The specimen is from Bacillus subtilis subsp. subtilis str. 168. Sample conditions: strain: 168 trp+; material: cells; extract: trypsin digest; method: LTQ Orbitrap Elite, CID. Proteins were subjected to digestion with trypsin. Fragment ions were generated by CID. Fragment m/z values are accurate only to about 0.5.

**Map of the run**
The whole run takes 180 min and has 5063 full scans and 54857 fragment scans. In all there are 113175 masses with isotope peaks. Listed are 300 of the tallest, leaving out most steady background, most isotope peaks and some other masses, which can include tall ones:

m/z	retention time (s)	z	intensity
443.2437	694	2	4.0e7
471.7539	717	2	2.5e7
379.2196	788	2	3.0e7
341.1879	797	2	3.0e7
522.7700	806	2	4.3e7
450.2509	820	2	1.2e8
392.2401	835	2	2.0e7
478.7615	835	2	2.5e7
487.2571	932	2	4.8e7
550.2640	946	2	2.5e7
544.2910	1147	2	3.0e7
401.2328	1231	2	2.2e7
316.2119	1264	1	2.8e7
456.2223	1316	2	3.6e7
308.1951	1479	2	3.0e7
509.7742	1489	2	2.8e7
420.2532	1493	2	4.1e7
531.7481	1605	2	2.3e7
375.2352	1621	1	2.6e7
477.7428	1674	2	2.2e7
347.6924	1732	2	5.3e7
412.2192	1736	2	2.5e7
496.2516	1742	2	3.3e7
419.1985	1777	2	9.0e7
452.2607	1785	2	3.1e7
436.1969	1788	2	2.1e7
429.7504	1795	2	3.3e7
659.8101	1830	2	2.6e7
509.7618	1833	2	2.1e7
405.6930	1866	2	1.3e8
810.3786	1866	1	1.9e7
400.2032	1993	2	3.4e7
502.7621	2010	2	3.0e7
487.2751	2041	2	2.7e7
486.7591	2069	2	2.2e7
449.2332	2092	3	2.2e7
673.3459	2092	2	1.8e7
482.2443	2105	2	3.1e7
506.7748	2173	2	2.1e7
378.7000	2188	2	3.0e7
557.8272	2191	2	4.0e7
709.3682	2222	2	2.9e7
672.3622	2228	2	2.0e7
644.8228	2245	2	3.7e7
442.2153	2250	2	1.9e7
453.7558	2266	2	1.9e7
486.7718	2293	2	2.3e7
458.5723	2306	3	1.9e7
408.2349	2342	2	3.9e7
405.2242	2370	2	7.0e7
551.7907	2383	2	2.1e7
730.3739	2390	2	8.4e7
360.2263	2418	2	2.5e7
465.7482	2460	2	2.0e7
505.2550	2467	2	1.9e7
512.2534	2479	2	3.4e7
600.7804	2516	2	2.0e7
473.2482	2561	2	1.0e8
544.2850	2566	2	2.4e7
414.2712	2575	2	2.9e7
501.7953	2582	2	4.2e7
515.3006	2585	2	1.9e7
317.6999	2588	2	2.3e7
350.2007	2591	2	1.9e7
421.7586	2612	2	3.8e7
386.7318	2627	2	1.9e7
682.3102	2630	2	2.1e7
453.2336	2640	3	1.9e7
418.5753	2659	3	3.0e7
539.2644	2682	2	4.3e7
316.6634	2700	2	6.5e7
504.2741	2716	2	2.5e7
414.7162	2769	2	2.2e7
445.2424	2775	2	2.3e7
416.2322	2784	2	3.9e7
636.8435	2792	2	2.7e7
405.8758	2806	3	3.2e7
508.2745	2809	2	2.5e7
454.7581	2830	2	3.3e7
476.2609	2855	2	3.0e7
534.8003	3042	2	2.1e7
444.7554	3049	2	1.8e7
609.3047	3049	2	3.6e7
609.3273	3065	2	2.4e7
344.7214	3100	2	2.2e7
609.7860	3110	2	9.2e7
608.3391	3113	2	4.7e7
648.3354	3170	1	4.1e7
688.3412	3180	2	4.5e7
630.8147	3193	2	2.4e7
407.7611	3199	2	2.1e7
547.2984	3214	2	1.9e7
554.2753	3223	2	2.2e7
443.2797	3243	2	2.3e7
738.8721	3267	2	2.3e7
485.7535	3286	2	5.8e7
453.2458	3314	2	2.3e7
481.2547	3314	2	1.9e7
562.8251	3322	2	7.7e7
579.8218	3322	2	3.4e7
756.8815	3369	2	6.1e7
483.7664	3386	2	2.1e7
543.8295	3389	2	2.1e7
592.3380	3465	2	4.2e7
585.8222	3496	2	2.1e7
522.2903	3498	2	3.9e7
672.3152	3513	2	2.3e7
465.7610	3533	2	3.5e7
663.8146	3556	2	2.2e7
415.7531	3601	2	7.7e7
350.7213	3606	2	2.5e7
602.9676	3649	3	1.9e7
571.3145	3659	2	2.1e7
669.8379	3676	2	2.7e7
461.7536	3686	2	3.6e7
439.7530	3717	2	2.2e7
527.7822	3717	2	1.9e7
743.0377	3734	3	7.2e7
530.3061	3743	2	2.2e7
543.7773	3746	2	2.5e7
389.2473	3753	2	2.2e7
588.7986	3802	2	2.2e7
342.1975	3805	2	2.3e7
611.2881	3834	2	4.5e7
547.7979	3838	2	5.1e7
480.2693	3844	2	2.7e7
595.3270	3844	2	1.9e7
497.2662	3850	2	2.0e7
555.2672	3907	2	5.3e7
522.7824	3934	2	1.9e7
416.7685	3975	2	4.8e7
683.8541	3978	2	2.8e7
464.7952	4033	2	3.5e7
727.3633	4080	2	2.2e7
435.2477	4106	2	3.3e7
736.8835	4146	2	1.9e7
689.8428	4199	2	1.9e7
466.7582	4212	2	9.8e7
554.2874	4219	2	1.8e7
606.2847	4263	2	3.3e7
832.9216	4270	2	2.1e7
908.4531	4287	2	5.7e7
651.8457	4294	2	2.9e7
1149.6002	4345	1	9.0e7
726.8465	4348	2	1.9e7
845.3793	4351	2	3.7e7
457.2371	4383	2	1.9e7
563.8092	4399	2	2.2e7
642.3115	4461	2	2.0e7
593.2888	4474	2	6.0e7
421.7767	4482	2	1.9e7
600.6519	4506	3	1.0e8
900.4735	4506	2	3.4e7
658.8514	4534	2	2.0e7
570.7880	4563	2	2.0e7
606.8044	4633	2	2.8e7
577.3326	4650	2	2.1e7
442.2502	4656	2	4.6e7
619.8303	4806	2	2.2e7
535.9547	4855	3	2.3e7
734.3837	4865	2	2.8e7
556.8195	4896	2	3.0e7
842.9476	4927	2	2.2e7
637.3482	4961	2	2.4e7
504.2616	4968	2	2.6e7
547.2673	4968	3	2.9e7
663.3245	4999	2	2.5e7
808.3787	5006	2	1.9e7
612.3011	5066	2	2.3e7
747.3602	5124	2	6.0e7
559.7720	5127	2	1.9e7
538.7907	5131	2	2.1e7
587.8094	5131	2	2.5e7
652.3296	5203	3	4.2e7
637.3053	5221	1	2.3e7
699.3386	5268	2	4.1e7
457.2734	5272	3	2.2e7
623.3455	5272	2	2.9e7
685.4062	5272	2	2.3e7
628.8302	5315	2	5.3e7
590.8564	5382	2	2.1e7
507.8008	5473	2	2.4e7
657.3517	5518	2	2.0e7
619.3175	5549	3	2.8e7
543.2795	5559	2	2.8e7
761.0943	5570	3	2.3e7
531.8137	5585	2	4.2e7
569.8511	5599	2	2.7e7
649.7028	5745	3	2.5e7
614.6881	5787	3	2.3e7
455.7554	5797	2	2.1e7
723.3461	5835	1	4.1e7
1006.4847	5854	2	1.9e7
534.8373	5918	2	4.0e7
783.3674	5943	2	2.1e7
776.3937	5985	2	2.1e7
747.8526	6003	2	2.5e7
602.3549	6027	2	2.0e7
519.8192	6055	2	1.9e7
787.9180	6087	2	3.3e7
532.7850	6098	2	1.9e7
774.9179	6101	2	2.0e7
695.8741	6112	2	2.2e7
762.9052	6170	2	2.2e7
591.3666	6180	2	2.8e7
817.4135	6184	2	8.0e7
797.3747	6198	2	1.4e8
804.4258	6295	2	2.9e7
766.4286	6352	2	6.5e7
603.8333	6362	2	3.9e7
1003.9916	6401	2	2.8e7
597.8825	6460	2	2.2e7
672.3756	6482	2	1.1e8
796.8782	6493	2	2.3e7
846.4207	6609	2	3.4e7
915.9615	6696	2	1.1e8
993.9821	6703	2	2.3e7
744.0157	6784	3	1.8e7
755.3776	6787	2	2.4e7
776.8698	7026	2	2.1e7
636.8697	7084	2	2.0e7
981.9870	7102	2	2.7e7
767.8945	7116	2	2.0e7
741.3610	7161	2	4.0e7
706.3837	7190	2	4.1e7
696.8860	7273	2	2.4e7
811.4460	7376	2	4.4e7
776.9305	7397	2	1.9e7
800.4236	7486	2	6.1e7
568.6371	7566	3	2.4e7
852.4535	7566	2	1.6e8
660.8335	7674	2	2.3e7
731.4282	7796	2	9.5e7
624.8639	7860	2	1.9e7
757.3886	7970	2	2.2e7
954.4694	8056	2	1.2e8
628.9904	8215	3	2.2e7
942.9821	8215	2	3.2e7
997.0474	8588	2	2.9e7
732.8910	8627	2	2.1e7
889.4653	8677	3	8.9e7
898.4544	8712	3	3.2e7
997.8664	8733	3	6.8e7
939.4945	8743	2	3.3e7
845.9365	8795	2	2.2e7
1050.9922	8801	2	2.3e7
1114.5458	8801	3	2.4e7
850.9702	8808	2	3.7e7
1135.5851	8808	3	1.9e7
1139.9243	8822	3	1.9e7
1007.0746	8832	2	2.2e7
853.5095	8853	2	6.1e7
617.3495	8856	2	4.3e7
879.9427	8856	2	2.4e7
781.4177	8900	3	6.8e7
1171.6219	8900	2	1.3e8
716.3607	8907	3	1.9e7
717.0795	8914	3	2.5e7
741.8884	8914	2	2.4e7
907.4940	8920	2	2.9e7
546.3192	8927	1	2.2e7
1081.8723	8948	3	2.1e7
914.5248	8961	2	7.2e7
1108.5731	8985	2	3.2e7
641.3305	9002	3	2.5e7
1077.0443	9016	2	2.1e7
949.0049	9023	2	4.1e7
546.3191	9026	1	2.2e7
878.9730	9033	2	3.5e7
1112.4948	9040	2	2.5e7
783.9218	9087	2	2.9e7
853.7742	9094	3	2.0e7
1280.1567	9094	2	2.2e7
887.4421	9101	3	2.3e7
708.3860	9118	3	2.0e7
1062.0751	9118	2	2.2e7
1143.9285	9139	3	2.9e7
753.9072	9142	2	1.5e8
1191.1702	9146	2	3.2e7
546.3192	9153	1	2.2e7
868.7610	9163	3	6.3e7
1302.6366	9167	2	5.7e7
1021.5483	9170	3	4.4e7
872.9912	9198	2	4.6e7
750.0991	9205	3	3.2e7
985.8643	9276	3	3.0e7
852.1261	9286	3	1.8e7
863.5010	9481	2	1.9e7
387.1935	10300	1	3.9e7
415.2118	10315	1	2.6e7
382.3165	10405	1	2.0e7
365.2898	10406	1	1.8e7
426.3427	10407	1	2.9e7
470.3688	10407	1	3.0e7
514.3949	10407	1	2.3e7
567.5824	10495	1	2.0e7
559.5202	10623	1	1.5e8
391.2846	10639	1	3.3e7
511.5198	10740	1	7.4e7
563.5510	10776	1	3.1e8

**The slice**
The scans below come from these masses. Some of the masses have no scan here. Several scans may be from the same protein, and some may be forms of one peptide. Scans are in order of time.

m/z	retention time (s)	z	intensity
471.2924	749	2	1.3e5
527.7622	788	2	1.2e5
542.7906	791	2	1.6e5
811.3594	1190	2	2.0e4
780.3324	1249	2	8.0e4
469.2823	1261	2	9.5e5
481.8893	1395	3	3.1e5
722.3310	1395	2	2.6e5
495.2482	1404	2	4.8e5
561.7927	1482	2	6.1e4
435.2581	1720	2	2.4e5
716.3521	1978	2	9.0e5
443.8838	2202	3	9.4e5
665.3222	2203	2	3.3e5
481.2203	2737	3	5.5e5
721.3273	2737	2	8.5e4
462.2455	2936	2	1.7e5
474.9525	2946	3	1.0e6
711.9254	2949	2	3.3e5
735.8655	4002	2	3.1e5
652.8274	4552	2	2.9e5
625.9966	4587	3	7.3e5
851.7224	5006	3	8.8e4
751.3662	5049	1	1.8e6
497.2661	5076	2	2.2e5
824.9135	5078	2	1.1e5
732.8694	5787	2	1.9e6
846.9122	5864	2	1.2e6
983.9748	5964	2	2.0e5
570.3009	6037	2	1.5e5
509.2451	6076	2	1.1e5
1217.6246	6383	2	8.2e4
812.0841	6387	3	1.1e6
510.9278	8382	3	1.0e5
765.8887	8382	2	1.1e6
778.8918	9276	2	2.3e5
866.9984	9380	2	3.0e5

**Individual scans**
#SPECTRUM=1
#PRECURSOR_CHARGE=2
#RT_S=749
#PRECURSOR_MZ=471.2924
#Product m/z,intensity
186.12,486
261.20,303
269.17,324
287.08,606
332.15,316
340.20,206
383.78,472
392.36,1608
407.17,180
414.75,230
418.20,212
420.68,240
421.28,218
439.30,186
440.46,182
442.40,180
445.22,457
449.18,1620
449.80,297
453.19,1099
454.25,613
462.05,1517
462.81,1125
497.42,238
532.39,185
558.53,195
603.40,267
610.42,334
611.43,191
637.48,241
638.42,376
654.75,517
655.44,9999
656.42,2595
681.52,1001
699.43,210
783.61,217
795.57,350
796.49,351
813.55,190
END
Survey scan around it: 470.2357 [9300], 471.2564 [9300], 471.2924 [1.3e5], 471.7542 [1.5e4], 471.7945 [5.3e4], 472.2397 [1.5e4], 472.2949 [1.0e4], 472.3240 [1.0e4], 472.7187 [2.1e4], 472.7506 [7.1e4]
Proposed peptide: TGKPILANK [0.99]
Fragment annotation: 261.20 y2, 332.15 y3, 445.22 y4, 655.44 y6, 783.61 y7, 392.36 y7++, 287.08 b3, 497.42 b5, 610.42 b6, 681.52 b7, 795.57 b8, 637.48 y6-H2O, 638.42 y6-NH3, 269.17 b3-H2O, 462.05 precursor-H2O++, 656.42 y6 13C

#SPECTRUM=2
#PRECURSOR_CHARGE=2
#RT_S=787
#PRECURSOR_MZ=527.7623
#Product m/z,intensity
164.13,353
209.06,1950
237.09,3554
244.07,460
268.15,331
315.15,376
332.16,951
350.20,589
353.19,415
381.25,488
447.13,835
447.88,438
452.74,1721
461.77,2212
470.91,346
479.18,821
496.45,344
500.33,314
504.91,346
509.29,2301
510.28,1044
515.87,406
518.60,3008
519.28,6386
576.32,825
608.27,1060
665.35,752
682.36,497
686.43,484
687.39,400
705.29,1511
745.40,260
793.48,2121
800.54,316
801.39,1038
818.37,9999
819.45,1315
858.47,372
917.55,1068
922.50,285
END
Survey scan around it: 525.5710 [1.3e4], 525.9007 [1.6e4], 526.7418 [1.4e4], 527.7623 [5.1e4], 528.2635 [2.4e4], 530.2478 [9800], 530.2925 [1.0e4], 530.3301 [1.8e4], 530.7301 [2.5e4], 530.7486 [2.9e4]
Proposed peptide: HVLEEGKEN [0.99]
Fragment annotation: 447.13 y4, 576.32 y5, 705.29 y6, 353.19 y6++, 818.37 y7, 917.55 y8, 237.09 b2, 350.20 b3, 479.18 b4, 608.27 b5, 665.35 b6, 793.48 b7, 922.50 b8, 461.77 b8++, 244.07 y2-H2O, 801.39 y7-NH3, 332.16 b3-H2O, 209.06 a2, 518.60 precursor-H2O++, 819.45 y7 13C

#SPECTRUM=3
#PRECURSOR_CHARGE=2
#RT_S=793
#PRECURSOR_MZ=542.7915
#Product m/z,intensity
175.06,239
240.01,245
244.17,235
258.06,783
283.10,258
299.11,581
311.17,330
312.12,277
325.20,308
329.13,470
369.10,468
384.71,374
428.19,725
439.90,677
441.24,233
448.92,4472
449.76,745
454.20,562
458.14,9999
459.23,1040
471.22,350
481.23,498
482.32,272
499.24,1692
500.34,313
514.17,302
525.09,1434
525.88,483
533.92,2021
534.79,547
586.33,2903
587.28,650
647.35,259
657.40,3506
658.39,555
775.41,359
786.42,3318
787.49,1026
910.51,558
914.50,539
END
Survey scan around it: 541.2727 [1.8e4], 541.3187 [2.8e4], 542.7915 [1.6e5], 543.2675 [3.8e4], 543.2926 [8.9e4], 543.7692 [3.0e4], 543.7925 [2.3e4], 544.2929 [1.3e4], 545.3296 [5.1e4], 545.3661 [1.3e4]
Proposed peptide: GLQEAKPGER [0.99]
Fragment annotation: 175.06 y1, 458.14 y4, 586.33 y5, 657.40 y6, 786.42 y7, 914.50 y8, 299.11 b3, 428.19 b4, 499.24 b5, 910.51 b9, 441.24 y4-NH3, 448.92 y8-H2O++, 481.23 b5-H2O, 471.22 a5, 533.92 precursor-H2O++, 459.23 y4 13C, 500.34 b5 13C, 587.28 y5 13C, 658.39 y6 13C, 787.49 y7 13C

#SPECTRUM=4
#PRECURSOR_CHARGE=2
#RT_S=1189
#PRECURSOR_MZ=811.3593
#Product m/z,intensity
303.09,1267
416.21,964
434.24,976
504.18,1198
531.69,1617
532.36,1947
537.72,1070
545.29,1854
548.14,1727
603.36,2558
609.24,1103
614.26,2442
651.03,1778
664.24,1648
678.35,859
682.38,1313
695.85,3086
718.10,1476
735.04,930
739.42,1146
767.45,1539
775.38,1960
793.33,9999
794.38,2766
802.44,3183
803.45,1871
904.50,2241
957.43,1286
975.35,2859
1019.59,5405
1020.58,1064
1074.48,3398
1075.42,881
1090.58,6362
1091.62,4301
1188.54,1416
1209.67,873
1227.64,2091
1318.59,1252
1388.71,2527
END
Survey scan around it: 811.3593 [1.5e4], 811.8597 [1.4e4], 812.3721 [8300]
Proposed peptide: [Carbamidomethyl]-SSYHADEQVNEASK [0.70]
Fragment annotation: 434.24 y4, 548.14 y5, 775.38 y7, 904.50 y8, 1019.59 y9, 1090.58 y10, 1227.64 y11, 614.26 y11++, 695.85 y12++, 739.42 y13++, 532.36 b4, 603.36 b5, 718.10 b6, 975.35 b8, 1074.48 b9, 1188.54 b10, 1388.71 b12, 416.21 y4-H2O, 1209.67 y11-H2O, 957.43 b8-H2O, 504.18 a4, 802.44 precursor-H2O++, 1020.58 y9 13C, 1075.42 b9 13C, 1091.62 y10 13C

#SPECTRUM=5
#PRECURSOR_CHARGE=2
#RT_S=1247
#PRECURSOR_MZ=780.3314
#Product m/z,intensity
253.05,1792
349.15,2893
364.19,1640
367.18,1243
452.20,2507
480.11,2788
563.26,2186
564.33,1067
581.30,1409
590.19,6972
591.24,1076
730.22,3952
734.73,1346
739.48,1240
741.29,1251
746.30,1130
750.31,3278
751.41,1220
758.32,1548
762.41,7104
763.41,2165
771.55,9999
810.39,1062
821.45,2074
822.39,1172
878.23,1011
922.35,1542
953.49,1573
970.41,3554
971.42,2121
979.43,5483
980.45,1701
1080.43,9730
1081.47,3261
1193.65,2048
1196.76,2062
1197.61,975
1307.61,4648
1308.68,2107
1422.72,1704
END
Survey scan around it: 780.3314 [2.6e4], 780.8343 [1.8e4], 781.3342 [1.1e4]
Proposed peptide: HDNITGTAC[Carbamidomethyl]PEC[Carbamidomethyl]GK [0.99]
Fragment annotation: 364.19 y3, 590.19 y5, 750.31 y6, 821.45 y7, 922.35 y8, 979.43 y9, 1080.43 y10, 1193.65 y11, 1307.61 y12, 1422.72 y13, 253.05 b2, 367.18 b3, 480.11 b4, 581.30 b5, 739.48 b7, 810.39 b8, 970.41 b9, 1196.76 b11, 349.15 b3-H2O, 563.26 b5-H2O, 953.49 b9-NH3, 452.20 a4, 771.55 precursor-H2O++, 591.24 y5 13C, 751.41 y6 13C, 822.39 y7 13C, 971.42 b9 13C, 980.45 y9 13C, 1081.47 y10 13C, 1197.61 b11 13C, 1308.68 y12 13C

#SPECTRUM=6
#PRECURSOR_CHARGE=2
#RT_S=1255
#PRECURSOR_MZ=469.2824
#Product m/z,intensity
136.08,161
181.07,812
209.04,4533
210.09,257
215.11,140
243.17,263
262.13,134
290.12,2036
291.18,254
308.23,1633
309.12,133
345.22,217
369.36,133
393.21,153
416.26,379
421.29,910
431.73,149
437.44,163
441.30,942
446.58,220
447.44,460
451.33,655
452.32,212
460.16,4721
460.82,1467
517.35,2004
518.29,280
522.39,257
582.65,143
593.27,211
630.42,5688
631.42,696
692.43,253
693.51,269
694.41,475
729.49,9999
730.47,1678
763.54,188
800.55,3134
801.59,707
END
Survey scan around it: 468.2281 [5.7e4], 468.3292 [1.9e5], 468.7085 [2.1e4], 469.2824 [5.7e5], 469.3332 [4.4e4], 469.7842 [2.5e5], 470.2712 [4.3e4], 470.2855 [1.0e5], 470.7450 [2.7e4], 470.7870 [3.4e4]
Proposed peptide: HAVITAVAR [0.99]
Fragment annotation: 345.22 y3, 416.26 y4, 517.35 y5, 630.42 y6, 729.49 y7, 800.55 y8, 209.04 b2, 308.23 b3, 421.29 b4, 522.39 b5, 593.27 b6, 692.43 b7, 763.54 b8, 290.12 b3-H2O, 181.07 a2, 460.16 precursor-H2O++, 518.29 y5 13C, 631.42 y6 13C, 730.47 y7 13C, 801.59 y8 13C

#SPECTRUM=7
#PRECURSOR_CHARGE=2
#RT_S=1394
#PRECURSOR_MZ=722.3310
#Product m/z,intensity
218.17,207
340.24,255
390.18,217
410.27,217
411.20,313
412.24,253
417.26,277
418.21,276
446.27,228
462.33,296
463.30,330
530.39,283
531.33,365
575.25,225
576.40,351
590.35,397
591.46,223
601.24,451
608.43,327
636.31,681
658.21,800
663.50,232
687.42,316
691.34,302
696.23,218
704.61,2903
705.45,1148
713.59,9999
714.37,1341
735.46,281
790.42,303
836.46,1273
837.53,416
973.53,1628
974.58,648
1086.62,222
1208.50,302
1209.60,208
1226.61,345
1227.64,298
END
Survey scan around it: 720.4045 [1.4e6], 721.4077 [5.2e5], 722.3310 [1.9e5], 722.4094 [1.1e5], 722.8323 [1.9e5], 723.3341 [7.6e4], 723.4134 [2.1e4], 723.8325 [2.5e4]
Proposed peptide: ENNLHTVC[Carbamidomethyl]EEAK [0.99]
Fragment annotation: 218.17 y2, 636.31 y5, 735.46 y6, 836.46 y7, 973.53 y8, 1086.62 y9, 658.21 y11++, 608.43 b5, 1226.61 b10, 340.24 b3-H2O, 590.35 b5-H2O, 691.34 b6-H2O, 790.42 b7-H2O, 1208.50 b10-H2O, 713.59 precursor-H2O++, 837.53 y7 13C, 974.58 y8 13C, 1227.64 b10 13C

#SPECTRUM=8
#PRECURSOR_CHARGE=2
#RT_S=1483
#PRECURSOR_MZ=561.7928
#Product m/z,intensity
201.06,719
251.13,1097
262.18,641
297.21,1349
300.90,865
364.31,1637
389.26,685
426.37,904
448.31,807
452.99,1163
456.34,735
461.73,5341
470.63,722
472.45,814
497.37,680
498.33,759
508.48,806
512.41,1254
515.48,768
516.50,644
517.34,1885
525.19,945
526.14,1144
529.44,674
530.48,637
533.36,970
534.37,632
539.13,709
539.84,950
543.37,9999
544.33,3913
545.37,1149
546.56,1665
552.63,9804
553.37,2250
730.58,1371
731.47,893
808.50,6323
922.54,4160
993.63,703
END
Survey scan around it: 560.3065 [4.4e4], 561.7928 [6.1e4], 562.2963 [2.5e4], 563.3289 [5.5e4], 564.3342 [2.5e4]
Proposed peptide: unknown

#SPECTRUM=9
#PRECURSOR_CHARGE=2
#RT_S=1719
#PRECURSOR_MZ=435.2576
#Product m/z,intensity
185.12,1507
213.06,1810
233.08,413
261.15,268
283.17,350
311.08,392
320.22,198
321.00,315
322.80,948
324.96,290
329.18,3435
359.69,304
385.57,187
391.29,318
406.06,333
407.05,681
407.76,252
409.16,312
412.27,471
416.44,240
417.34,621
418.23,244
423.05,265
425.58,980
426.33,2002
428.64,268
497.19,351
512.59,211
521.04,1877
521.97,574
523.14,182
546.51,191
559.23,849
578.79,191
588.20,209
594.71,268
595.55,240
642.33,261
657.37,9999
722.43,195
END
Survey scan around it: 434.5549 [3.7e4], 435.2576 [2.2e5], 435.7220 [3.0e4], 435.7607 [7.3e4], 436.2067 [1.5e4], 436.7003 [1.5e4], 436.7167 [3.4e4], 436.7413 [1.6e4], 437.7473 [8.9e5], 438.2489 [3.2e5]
Proposed peptide: unknown

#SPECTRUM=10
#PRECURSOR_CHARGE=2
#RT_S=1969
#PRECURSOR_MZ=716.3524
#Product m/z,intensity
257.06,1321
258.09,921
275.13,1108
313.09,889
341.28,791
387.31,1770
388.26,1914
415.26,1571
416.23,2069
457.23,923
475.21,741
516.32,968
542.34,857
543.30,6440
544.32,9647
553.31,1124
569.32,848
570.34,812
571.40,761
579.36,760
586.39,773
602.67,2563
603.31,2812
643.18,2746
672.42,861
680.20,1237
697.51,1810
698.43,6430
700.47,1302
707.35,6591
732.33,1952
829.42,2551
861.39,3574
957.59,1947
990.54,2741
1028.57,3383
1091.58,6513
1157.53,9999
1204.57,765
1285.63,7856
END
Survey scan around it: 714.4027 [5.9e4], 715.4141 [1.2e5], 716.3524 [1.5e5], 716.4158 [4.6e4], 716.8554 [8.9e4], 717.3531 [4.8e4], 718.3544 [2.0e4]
Proposed peptide: AGVITEEEKAEQQ [0.99]
Fragment annotation: 275.13 y2, 475.21 y4, 603.31 y5, 732.33 y6, 861.39 y7, 990.54 y8, 1091.58 y9, 1204.57 y10, 602.67 y10++, 341.28 b4, 700.47 b7, 829.42 b8, 957.59 b9, 1028.57 b10, 1157.53 b11, 579.36 b11++, 1285.63 b12, 257.06 y2-H2O, 387.31 y3-NH3, 457.23 y4-H2O, 586.39 y5-NH3, 553.31 b6-H2O, 313.09 a4, 707.35 precursor-H2O++

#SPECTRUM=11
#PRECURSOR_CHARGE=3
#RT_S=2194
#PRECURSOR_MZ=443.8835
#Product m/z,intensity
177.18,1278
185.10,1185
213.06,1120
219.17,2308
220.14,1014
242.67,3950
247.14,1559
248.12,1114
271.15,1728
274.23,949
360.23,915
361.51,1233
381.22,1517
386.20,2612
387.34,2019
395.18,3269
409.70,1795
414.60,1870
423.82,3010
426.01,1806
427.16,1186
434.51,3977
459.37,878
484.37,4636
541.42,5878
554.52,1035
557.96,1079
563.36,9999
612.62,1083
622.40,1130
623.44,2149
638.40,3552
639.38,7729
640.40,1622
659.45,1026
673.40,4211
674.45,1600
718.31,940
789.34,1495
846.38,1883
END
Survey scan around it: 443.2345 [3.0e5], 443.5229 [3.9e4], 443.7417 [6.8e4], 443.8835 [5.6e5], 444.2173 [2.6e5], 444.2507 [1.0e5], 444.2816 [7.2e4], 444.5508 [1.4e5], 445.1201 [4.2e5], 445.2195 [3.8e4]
Proposed peptide: GFSHC[Carbamidomethyl]EAGPLVR [0.99]
Fragment annotation: 274.23 y2, 387.34 y3, 484.37 y4, 242.67 y4++, 541.42 y5, 563.36 y10++, 718.31 b6, 789.34 b7, 395.18 b7++, 846.38 b8, 423.82 b8++, 554.52 y10-H2O++, 386.20 b7-H2O++, 177.18 a2

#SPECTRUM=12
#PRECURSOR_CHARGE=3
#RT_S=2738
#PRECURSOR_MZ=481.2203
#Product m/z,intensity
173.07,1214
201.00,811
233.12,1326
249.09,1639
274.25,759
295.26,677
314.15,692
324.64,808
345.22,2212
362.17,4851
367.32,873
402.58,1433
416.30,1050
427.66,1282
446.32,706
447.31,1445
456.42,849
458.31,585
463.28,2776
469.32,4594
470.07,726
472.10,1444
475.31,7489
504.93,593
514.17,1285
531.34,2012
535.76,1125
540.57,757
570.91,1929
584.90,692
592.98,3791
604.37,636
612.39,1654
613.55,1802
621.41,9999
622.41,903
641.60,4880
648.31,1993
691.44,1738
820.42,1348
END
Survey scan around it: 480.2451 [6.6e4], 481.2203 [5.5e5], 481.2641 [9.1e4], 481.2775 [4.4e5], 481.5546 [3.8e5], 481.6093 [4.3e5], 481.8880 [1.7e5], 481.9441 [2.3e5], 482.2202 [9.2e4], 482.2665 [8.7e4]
Proposed peptide: C[Carbamidomethyl]PNIHEC[Carbamidomethyl]WAVR [0.99]
Fragment annotation: 274.25 y2, 345.22 y3, 173.07 y3++, 531.34 y4, 691.44 y5, 820.42 y6, 535.76 y8++, 592.98 y9++, 641.60 y10++, 456.42 b7++, 584.90 b9++, 604.37 b5-H2O, 367.32 b6-H2O++, 447.31 b7-H2O++, 475.31 precursor-H2O+++

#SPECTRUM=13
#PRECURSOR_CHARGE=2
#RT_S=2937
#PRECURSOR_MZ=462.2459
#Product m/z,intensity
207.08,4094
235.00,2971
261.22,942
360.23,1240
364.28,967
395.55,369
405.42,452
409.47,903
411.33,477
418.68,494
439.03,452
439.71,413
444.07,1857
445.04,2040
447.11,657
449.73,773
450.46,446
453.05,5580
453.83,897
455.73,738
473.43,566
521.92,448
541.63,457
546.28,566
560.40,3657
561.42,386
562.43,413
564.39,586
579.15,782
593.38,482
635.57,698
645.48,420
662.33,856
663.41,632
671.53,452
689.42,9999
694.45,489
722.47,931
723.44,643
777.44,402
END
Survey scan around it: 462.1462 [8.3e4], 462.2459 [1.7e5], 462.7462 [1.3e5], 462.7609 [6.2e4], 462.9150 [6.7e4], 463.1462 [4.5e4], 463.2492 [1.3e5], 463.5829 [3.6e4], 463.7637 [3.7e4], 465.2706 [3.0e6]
Proposed peptide: SFESIVNK [0.99]
Fragment annotation: 261.22 y2, 360.23 y3, 473.43 y4, 560.40 y5, 689.42 y6, 235.00 b2, 364.28 b3, 564.39 b5, 777.44 b7, 671.53 y6-H2O, 546.28 b5-H2O, 645.48 b6-H2O, 207.08 a2, 453.05 precursor-H2O++, 561.42 y5 13C

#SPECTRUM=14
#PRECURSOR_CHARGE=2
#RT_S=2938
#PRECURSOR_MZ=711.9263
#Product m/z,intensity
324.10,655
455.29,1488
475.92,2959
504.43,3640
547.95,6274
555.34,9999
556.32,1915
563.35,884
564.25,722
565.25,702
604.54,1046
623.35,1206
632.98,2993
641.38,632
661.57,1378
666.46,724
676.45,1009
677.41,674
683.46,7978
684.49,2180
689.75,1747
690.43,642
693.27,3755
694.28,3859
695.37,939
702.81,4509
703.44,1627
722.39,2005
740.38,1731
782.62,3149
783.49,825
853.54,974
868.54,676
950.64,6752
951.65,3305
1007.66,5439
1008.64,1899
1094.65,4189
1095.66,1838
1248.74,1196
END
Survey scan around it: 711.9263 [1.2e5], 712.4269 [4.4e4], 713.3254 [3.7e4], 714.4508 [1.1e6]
Proposed peptide: TGGLSGPAVKPVAIR [0.99]
Fragment annotation: 555.34 y5, 683.46 y6, 782.62 y7, 853.54 y8, 950.64 y9, 475.92 y9++, 1007.66 y10, 504.43 y10++, 1094.65 y11, 547.95 y11++, 604.54 y12++, 632.98 y13++, 661.57 y14++, 641.38 b8, 740.38 b9, 868.54 b10, 1248.74 b14, 666.46 y6-NH3, 455.29 b6-H2O, 623.35 b8-H2O, 722.39 b9-H2O, 702.81 precursor-H2O++, 556.32 y5 13C, 684.49 y6 13C, 783.49 y7 13C, 951.65 y9 13C, 1008.64 y10 13C, 1095.66 y11 13C

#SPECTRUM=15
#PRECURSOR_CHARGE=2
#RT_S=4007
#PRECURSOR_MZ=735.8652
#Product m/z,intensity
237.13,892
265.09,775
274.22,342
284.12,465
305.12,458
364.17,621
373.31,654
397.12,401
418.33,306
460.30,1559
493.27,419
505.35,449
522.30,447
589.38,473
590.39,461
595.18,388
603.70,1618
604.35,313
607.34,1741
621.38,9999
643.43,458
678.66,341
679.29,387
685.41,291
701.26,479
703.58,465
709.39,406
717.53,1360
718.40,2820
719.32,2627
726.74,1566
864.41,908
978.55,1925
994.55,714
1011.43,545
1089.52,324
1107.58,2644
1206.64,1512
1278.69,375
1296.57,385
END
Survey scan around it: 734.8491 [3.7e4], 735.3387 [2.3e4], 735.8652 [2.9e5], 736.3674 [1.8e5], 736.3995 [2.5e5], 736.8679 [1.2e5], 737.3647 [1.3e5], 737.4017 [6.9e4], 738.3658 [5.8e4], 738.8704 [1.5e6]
Proposed peptide: TYVENEQFSVVR [0.99]
Fragment annotation: 274.22 y2, 373.31 y3, 460.30 y4, 978.55 y8, 1107.58 y9, 1206.64 y10, 603.70 y10++, 685.41 y11++, 265.09 b2, 364.17 b3, 493.27 b4, 1011.43 b8, 1296.57 b11, 1089.52 y9-H2O, 994.55 b8-NH3, 1278.69 b11-H2O, 237.13 a2, 607.34 b5 or y5, 718.40 y6-NH3 or b6-H2O, 864.41 b7 or y7, 726.74 precursor-H2O++

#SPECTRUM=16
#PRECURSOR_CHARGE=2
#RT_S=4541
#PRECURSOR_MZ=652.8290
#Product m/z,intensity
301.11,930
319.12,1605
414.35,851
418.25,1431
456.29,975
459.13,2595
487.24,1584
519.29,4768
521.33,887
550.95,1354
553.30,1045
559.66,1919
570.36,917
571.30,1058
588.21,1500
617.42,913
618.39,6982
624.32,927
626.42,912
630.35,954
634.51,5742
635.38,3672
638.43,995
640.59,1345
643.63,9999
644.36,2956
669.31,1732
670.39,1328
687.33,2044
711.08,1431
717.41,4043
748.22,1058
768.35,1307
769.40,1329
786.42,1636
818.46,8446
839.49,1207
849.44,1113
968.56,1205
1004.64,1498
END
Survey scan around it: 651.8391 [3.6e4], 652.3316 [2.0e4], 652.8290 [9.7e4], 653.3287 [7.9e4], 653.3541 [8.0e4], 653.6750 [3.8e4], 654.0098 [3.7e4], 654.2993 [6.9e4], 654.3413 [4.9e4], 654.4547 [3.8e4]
Proposed peptide: ADNWTVVTVDGK [0.99]
Fragment annotation: 319.12 y3, 418.25 y4, 519.29 y5, 618.39 y6, 717.41 y7, 818.46 y8, 1004.64 y9, 617.42 y11++, 301.11 b3, 487.24 b4, 588.21 b5, 687.33 b6, 786.42 b7, 571.30 b5-NH3, 669.31 b6-H2O, 768.35 b7-H2O, 769.40 b7-NH3, 968.56 b9-H2O, 459.13 a4, 643.63 precursor-H2O++

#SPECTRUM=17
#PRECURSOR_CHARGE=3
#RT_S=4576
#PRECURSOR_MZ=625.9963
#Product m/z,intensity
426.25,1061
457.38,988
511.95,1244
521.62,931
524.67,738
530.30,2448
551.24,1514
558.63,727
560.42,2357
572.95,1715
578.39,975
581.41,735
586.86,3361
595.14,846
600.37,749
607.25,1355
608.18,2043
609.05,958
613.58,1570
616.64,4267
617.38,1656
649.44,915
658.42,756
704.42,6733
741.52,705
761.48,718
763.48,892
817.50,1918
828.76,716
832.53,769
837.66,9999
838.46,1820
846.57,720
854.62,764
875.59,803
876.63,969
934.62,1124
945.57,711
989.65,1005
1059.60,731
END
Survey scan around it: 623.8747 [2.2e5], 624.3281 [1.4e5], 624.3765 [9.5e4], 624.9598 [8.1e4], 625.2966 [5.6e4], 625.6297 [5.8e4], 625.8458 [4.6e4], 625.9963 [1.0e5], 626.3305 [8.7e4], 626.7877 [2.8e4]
Proposed peptide: APNVHALELNISC[Carbamidomethyl]PNVK [0.90]
Fragment annotation: 457.38 y4, 617.38 y5, 704.42 y6, 817.50 y7, 854.62 y15++, 832.53 b8, 945.57 b9, 1059.60 b10, 530.30 b10++, 586.86 b11++, 600.37 y5-NH3, 521.62 b10-H2O++

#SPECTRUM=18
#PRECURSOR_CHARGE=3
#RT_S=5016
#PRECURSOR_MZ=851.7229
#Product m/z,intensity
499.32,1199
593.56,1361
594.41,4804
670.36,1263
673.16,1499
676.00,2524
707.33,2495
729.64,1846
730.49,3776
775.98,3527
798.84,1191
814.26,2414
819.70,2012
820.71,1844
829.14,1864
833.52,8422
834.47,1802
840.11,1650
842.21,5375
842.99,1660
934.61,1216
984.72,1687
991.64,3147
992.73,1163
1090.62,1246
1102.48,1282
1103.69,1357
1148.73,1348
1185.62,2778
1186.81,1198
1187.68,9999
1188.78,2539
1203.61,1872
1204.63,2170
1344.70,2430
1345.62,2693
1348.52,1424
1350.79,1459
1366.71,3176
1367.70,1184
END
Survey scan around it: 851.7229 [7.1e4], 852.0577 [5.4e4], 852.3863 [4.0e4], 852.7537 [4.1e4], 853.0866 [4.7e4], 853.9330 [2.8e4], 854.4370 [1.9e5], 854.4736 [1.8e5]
Proposed peptide: LN[Deamidated]GYHGDSAWTYPVGNISDDDKK [0.75]
Fragment annotation: 707.33 y6, 934.61 y8, 991.64 y9, 1090.62 y10, 1187.68 y11, 594.41 y11++, 1350.79 y12, 676.00 y12++, 819.70 y14++, 984.72 y18++, 775.98 y21+++, 814.26 y22+++, 1102.48 b10, 1203.61 b11, 1366.71 b12, 1185.62 b11-H2O, 593.56 b11-H2O++ or y16-H2O+++, 992.73 y9 13C, 1186.81 b11-H2O 13C, 1188.78 y11 13C, 1367.70 b12 13C

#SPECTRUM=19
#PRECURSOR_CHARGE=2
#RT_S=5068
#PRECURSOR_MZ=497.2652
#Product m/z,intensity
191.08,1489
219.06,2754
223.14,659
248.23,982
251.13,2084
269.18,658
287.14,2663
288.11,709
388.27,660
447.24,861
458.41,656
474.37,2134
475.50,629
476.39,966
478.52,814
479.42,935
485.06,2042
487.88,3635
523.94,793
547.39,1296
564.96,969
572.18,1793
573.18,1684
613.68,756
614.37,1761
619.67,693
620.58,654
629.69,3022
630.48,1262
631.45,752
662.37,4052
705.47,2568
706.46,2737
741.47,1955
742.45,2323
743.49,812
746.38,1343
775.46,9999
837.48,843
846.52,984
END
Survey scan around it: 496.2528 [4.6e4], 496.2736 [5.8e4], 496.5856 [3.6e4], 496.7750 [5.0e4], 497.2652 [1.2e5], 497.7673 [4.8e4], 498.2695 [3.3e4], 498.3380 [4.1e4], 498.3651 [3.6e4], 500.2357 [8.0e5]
Proposed peptide: FALDALDTK [0.99]
Fragment annotation: 248.23 y2, 476.39 y4, 547.39 y5, 662.37 y6, 775.46 y7, 388.27 y7++, 846.52 y8, 219.06 b2, 447.24 b4, 746.38 b7, 458.41 y4-H2O, 191.08 a2, 487.88 precursor-H2O++

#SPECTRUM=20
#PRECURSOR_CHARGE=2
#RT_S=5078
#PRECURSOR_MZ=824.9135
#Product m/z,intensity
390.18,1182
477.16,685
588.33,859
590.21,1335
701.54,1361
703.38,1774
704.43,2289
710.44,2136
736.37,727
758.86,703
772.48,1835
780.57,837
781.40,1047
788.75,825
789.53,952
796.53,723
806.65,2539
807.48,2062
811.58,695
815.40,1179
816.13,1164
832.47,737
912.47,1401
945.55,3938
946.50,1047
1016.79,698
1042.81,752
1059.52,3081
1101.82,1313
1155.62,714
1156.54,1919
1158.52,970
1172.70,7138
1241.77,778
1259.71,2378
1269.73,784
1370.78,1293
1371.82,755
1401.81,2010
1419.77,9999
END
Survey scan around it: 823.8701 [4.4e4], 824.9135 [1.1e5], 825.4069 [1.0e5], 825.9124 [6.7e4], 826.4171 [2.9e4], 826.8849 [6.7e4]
Against scan 17, this peptide measures about 227.15 Da lighter. The peaks in common include that scan's b8 and b9. Moved by the same mass: scan 17's y5 to 390.18 (y3 here), y6 to 477.16 (y4 here).
Proposed peptide: APNVHALELNISC[Carbamidomethyl]PN [0.99]
Fragment annotation: 390.18 y3, 477.16 y4, 704.43 y6, 946.50 y8, 1059.52 y9, 789.53 y14++, 703.38 b7, 832.47 b8, 945.55 b9, 1172.70 b11, 1259.71 b12, 1419.77 b13, 710.44 b13++, 758.86 b14++, 780.57 y14-H2O++, 815.40 b8-NH3, 1155.62 b11-NH3, 1241.77 b12-H2O, 1401.81 b13-H2O, 590.21 y5 or b6, 816.13 precursor-H2O++

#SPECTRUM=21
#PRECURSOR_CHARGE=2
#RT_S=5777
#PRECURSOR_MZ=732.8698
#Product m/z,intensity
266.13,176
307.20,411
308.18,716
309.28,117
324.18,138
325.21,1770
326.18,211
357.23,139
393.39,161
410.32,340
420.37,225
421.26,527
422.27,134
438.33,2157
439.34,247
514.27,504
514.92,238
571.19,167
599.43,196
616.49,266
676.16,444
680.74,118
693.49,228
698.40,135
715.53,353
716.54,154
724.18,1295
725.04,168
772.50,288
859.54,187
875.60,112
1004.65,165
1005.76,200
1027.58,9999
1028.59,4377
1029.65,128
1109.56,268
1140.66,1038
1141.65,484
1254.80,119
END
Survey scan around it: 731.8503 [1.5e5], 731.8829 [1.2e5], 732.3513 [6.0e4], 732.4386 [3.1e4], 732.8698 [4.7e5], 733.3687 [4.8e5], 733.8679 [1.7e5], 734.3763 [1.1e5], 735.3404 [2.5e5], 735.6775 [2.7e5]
Proposed peptide: NPIIPASGC[Carbamidomethyl]FGFGK [0.90]
Fragment annotation: 715.53 y6, 772.50 y7, 1027.58 y10, 514.27 y10++, 1140.66 y11, 676.16 y13++, 325.21 b3, 438.33 b4, 693.49 b7, 307.20 b3-H2O, 308.18 b3-NH3, 420.37 b4-H2O, 421.26 b4-NH3, 410.32 a4, 724.18 precursor-H2O++, 422.27 b4-NH3 13C, 439.34 b4 13C, 716.54 y6 13C, 1028.59 y10 13C, 1141.65 y11 13C

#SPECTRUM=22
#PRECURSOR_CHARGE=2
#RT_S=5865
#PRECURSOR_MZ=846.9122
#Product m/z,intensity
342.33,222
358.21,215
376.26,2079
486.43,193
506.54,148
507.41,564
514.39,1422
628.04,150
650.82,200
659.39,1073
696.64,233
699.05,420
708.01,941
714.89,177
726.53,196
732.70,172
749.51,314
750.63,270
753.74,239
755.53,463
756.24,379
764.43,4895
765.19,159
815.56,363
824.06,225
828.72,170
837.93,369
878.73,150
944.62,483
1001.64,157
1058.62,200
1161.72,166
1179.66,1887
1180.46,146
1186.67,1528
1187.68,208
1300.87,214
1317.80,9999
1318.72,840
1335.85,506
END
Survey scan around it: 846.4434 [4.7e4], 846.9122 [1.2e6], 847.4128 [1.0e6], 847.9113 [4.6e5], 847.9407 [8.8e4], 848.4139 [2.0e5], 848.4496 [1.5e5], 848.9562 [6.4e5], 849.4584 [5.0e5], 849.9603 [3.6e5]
Proposed peptide: no peptide assigned

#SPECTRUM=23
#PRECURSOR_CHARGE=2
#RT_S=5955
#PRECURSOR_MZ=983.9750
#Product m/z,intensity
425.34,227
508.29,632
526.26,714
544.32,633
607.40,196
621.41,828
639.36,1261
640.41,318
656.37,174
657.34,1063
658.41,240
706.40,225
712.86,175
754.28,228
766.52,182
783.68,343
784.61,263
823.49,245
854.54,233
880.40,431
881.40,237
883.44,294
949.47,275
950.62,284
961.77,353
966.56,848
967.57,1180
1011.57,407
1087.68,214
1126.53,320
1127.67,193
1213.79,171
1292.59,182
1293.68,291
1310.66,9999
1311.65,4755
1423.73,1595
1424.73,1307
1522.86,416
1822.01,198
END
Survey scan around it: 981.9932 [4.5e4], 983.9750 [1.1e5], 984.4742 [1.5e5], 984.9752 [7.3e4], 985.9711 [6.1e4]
Proposed peptide: TTIEVLPSDMGGNYDNLK [0.99]
Fragment annotation: 766.52 y6, 880.40 y8, 1011.57 y9, 1310.66 y12, 1423.73 y13, 1522.86 y14, 544.32 b5, 657.34 b6, 1087.68 b10, 1292.59 y12-H2O, 1293.68 y12-NH3, 526.26 b5-H2O, 639.36 b6-H2O, 658.41 b6 13C, 881.40 y8 13C, 1311.65 y12 13C, 1424.73 y13 13C

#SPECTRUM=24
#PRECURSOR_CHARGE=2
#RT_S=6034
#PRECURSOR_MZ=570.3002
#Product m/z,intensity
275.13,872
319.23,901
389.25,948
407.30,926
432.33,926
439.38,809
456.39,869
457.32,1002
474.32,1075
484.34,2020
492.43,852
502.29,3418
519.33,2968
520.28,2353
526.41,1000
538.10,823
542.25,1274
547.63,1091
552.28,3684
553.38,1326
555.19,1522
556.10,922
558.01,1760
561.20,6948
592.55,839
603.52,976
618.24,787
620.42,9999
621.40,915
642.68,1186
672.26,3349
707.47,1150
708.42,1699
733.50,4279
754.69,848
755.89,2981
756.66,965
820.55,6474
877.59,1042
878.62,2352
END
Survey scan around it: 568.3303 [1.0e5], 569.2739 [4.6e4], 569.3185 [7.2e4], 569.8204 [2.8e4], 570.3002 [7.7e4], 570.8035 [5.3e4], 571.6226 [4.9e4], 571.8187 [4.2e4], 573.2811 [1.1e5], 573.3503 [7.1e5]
Proposed peptide: N[Deamidated]GFSITSLTAK [0.98]
Fragment annotation: 319.23 y3, 432.33 y4, 519.33 y5, 620.42 y6, 733.50 y7, 820.55 y8, 484.34 y9++, 407.30 b4, 708.42 b7, 389.25 b4-H2O, 502.29 b5-H2O or y5-NH3, 561.20 precursor-H2O++

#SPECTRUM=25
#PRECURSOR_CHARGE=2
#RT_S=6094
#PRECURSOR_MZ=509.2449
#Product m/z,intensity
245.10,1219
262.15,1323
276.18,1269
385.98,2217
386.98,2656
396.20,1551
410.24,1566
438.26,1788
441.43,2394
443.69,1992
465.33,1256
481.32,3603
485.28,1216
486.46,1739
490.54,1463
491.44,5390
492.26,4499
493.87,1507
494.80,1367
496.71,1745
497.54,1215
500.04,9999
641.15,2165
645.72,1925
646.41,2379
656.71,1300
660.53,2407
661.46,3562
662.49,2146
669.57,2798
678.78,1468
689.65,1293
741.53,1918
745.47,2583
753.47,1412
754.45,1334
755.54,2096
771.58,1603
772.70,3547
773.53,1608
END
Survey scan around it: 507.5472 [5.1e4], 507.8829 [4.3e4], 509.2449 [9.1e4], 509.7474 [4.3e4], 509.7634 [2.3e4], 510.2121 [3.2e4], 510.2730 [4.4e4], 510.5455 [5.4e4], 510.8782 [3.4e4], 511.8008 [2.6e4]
Proposed peptide: unidentified

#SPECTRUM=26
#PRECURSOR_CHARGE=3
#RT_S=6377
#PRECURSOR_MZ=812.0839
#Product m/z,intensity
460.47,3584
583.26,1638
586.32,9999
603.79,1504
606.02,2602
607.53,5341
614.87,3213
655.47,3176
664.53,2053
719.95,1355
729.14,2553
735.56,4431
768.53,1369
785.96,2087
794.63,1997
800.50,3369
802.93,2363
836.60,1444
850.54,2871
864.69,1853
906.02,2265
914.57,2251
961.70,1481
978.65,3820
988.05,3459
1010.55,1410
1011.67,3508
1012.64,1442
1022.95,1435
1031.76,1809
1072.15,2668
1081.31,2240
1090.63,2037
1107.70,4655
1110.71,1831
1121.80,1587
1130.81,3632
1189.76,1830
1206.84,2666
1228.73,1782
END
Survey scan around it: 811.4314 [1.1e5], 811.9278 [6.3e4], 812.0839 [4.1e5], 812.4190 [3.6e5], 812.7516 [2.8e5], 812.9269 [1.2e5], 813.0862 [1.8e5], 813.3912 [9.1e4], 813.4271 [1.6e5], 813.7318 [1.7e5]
Against scan 15, the neutral mass is about 963.51 Da heavier. Shared peaks include that scan's y4, y8, y9 and y10. Moved by the same mass: scan 15's b2 to 1228.73 (b11 here).
Proposed peptide: LSNISHAIQTYVENEQFSVVR [0.99]
Fragment annotation: 460.47 y4, 607.53 y5, 735.56 y6, 864.69 y7, 978.65 y8, 1107.70 y9, 1206.84 y10, 836.60 b8, 1228.73 b11, 614.87 b11++, 664.53 b12++, 729.14 b13++, 785.96 b14++, 850.54 b15++, 914.57 b16++, 988.05 b17++, 1031.76 b18++, 1081.31 b19++, 1130.81 b20++, 961.70 y8-NH3, 1090.63 y9-NH3, 1189.76 y10-NH3, 606.02 b11-H2O++, 655.47 b12-H2O++, 1072.15 b19-H2O++, 1121.80 b20-H2O++

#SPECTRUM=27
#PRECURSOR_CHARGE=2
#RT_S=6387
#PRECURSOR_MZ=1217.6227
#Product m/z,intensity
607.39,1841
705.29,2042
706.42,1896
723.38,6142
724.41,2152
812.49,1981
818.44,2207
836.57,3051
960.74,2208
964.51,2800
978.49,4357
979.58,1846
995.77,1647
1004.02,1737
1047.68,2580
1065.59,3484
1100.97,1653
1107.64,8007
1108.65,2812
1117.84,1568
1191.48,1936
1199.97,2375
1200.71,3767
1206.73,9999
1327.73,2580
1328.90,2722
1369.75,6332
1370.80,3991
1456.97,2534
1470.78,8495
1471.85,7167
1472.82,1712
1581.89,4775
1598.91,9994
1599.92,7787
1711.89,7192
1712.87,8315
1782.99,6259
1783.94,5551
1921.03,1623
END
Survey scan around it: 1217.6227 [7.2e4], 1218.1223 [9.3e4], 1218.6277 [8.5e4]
The same neutral mass as scan 26, in a different charge state and at about the same time. Shared peaks include scan 26's b8, y5, y8, y9 and y10.
Proposed peptide: LSNISHAIQTYVENEQFSVVR [0.99]
Fragment annotation: 607.39 y5, 978.49 y8, 1107.64 y9, 1206.73 y10, 1369.75 y11, 1470.78 y12, 1598.91 y13, 1711.89 y14, 1782.99 y15, 960.74 y16++, 1004.02 y17++, 1117.84 y19++, 723.38 b7, 836.57 b8, 964.51 b9, 1065.59 b10, 1327.73 b12, 1456.97 b13, 705.29 b7-H2O, 818.44 b8-H2O, 1047.68 b10-H2O, 724.41 b7 13C, 979.58 y8 13C, 1108.65 y9 13C, 1370.80 y11 13C, 1471.85 y12 13C, 1599.92 y13 13C, 1712.87 y14 13C, 1783.94 y15 13C

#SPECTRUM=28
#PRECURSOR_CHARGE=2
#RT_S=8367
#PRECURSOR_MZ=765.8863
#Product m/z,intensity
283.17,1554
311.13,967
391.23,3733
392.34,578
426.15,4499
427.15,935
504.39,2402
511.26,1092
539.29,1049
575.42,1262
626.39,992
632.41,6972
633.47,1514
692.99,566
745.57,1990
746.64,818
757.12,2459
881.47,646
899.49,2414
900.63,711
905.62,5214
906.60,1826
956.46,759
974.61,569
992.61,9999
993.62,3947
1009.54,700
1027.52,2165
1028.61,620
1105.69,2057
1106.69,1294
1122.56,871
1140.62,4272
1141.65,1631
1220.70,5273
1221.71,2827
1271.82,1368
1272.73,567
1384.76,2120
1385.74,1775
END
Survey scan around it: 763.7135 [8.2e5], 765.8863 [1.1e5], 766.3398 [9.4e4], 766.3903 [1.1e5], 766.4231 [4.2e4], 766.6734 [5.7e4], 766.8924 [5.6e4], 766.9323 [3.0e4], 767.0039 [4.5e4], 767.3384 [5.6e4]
Proposed peptide: FYDLSC[Carbamidomethyl]LGAIMIK [0.99]
Fragment annotation: 391.23 y3, 504.39 y4, 575.42 y5, 632.41 y6, 745.57 y7, 905.62 y8, 992.61 y9, 1105.69 y10, 1220.70 y11, 311.13 b2, 426.15 b3, 539.29 b4, 626.39 b5, 899.49 b7, 956.46 b8, 1027.52 b9, 1140.62 b10, 1384.76 b12, 974.61 y9-H2O, 881.47 b7-H2O, 1009.54 b9-H2O, 1122.56 b10-H2O, 283.17 a2, 511.26 a4, 757.12 precursor-H2O++, 392.34 y3 13C, 427.15 b3 13C, 633.47 y6 13C, 746.64 y7 13C, 900.63 b7 13C, 906.60 y8 13C, 993.62 y9 13C, 1028.61 b9 13C, 1106.69 y10 13C, 1141.65 b10 13C, 1221.71 y11 13C, 1385.74 b12 13C

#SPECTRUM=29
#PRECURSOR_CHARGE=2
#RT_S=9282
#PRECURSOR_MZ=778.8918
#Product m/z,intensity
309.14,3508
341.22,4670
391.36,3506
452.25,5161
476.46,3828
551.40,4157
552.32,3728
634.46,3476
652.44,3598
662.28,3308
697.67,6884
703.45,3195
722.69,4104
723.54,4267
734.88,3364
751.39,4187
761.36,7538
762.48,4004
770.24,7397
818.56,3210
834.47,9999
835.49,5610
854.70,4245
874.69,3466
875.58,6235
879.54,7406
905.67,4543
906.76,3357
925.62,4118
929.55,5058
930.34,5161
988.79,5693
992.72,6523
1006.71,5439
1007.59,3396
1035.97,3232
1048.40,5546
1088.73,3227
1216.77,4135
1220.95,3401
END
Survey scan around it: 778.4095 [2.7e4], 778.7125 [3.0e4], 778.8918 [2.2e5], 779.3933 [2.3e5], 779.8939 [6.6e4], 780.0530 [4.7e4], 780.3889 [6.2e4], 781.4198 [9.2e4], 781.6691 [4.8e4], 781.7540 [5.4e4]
Against scan 28, this peptide measures about 26.01 Da heavier. Recurring here: scan 28's y3, y8, y9 and y11. Shifted by that mass: that scan's b3 to 452.25, b5 to 652.44, b7 to 925.62.
Proposed peptide: [Delta:H(2)C(2)]-FYDLSC[Carbamidomethyl]LGAIMIK [0.85]
Fragment annotation: 391.36 y3, 905.67 y8, 992.72 y9, 1220.95 y11, 452.25 b3, 652.44 b5, 925.62 b7, 634.46 b5-H2O, 309.14 a2, 770.24 precursor-H2O++, 906.76 y8 13C

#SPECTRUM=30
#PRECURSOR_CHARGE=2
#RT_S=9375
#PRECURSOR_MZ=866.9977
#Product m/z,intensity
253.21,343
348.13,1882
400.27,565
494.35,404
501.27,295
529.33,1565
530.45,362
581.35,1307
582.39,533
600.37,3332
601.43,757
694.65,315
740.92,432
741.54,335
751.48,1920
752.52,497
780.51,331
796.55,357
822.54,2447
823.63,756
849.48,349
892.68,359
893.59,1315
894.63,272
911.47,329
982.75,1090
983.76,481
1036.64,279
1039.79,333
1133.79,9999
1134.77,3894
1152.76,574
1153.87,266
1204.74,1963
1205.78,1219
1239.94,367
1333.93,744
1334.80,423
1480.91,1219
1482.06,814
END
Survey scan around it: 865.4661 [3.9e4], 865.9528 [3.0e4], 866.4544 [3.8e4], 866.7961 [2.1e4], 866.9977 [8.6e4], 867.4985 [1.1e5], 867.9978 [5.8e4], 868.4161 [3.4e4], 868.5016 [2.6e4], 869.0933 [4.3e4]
Proposed peptide: unknown

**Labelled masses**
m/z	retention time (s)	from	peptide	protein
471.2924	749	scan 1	TGKPILANK	pyrD
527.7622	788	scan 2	HVLEEGKEN	ydhC
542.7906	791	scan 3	GLQEAKPGER	map
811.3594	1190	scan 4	[Carbamidomethyl]-SSYHADEQVNEASK (uncertain)	lipA, if the peptide is right
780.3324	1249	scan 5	HDNITGTAC[Carbamidomethyl]PEC[Carbamidomethyl]GK	topB
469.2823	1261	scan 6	HAVITAVAR	lipA
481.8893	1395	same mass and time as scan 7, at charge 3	ENNLHTVC[Carbamidomethyl]EEAK	lipA
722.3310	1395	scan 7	ENNLHTVC[Carbamidomethyl]EEAK	lipA
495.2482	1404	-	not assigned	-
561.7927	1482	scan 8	not assigned	-
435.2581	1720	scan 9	not assigned	-
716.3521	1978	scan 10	AGVITEEEKAEQQ	ynzC
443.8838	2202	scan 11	GFSHC[Carbamidomethyl]EAGPLVR	lipA
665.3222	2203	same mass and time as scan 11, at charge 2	GFSHC[Carbamidomethyl]EAGPLVR	lipA
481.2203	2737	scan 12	C[Carbamidomethyl]PNIHEC[Carbamidomethyl]WAVR	lipA
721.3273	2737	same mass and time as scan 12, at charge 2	C[Carbamidomethyl]PNIHEC[Carbamidomethyl]WAVR	lipA
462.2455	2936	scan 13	SFESIVNK	ywaC
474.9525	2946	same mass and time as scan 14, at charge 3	TGGLSGPAVKPVAIR	pyrD
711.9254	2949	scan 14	TGGLSGPAVKPVAIR	pyrD
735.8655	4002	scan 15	TYVENEQFSVVR	map
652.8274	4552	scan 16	ADNWTVVTVDGK	map
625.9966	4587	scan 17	APNVHALELNISC[Carbamidomethyl]PNVK	pyrD
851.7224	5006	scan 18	LN[Deamidated]GYHGDSAWTYPVGNISDDDKK (uncertain)	map, if the peptide is right
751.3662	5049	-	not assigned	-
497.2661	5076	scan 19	FALDALDTK	ywaC
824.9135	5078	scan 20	APNVHALELNISC[Carbamidomethyl]PN	pyrD
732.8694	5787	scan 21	NPIIPASGC[Carbamidomethyl]FGFGK	pyrD
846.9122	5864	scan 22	not assigned	-
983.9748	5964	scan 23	TTIEVLPSDMGGNYDNLK	lipA
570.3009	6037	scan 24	N[Deamidated]GFSITSLTAK	ydhC
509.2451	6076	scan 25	not assigned	-
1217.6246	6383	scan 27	LSNISHAIQTYVENEQFSVVR	map
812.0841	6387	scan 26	LSNISHAIQTYVENEQFSVVR	map
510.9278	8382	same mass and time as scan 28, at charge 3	FYDLSC[Carbamidomethyl]LGAIMIK	pyrD
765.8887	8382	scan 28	FYDLSC[Carbamidomethyl]LGAIMIK	pyrD
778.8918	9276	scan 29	[Delta:H(2)C(2)]-FYDLSC[Carbamidomethyl]LGAIMIK	pyrD
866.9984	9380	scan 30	not assigned	-

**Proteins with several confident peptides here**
- Scans 1, 14, 17, 20, 21, 28 and 29: 6 peptides of Dihydroorotate dehydrogenase B (NAD(+)), catalytic subunit (pyrD, P25996). These scans cover residues 13-26, 31-43, 116-132 and 201-224 of its 311 residues.
- Scans 2 and 24: 2 peptides of Uncharacterized HTH-type transcriptional regulator YdhC (ydhC, O05494). These scans cover residues 70-80 and 216-224 of its 224 residues.
- Scans 3, 15, 16, 26 and 27: 4 peptides of Methionine aminopeptidase 1 (map, P19994). These scans cover residues 133-163 and 215-226 of its 248 residues. Scan 18 may belong here too.
- Scans 6, 7, 11, 12 and 23: 5 peptides of Lipoyl synthase (lipA, O32129). These scans cover residues 33-55, 103-111, 136-153 and 267-278 of its 298 residues. Scan 4 may belong here too.
- Scans 13 and 19: 2 peptides of GTP pyrophosphokinase YwaC (ywaC, P39583). These scans cover residues 27-35 and 61-68 of its 210 residues.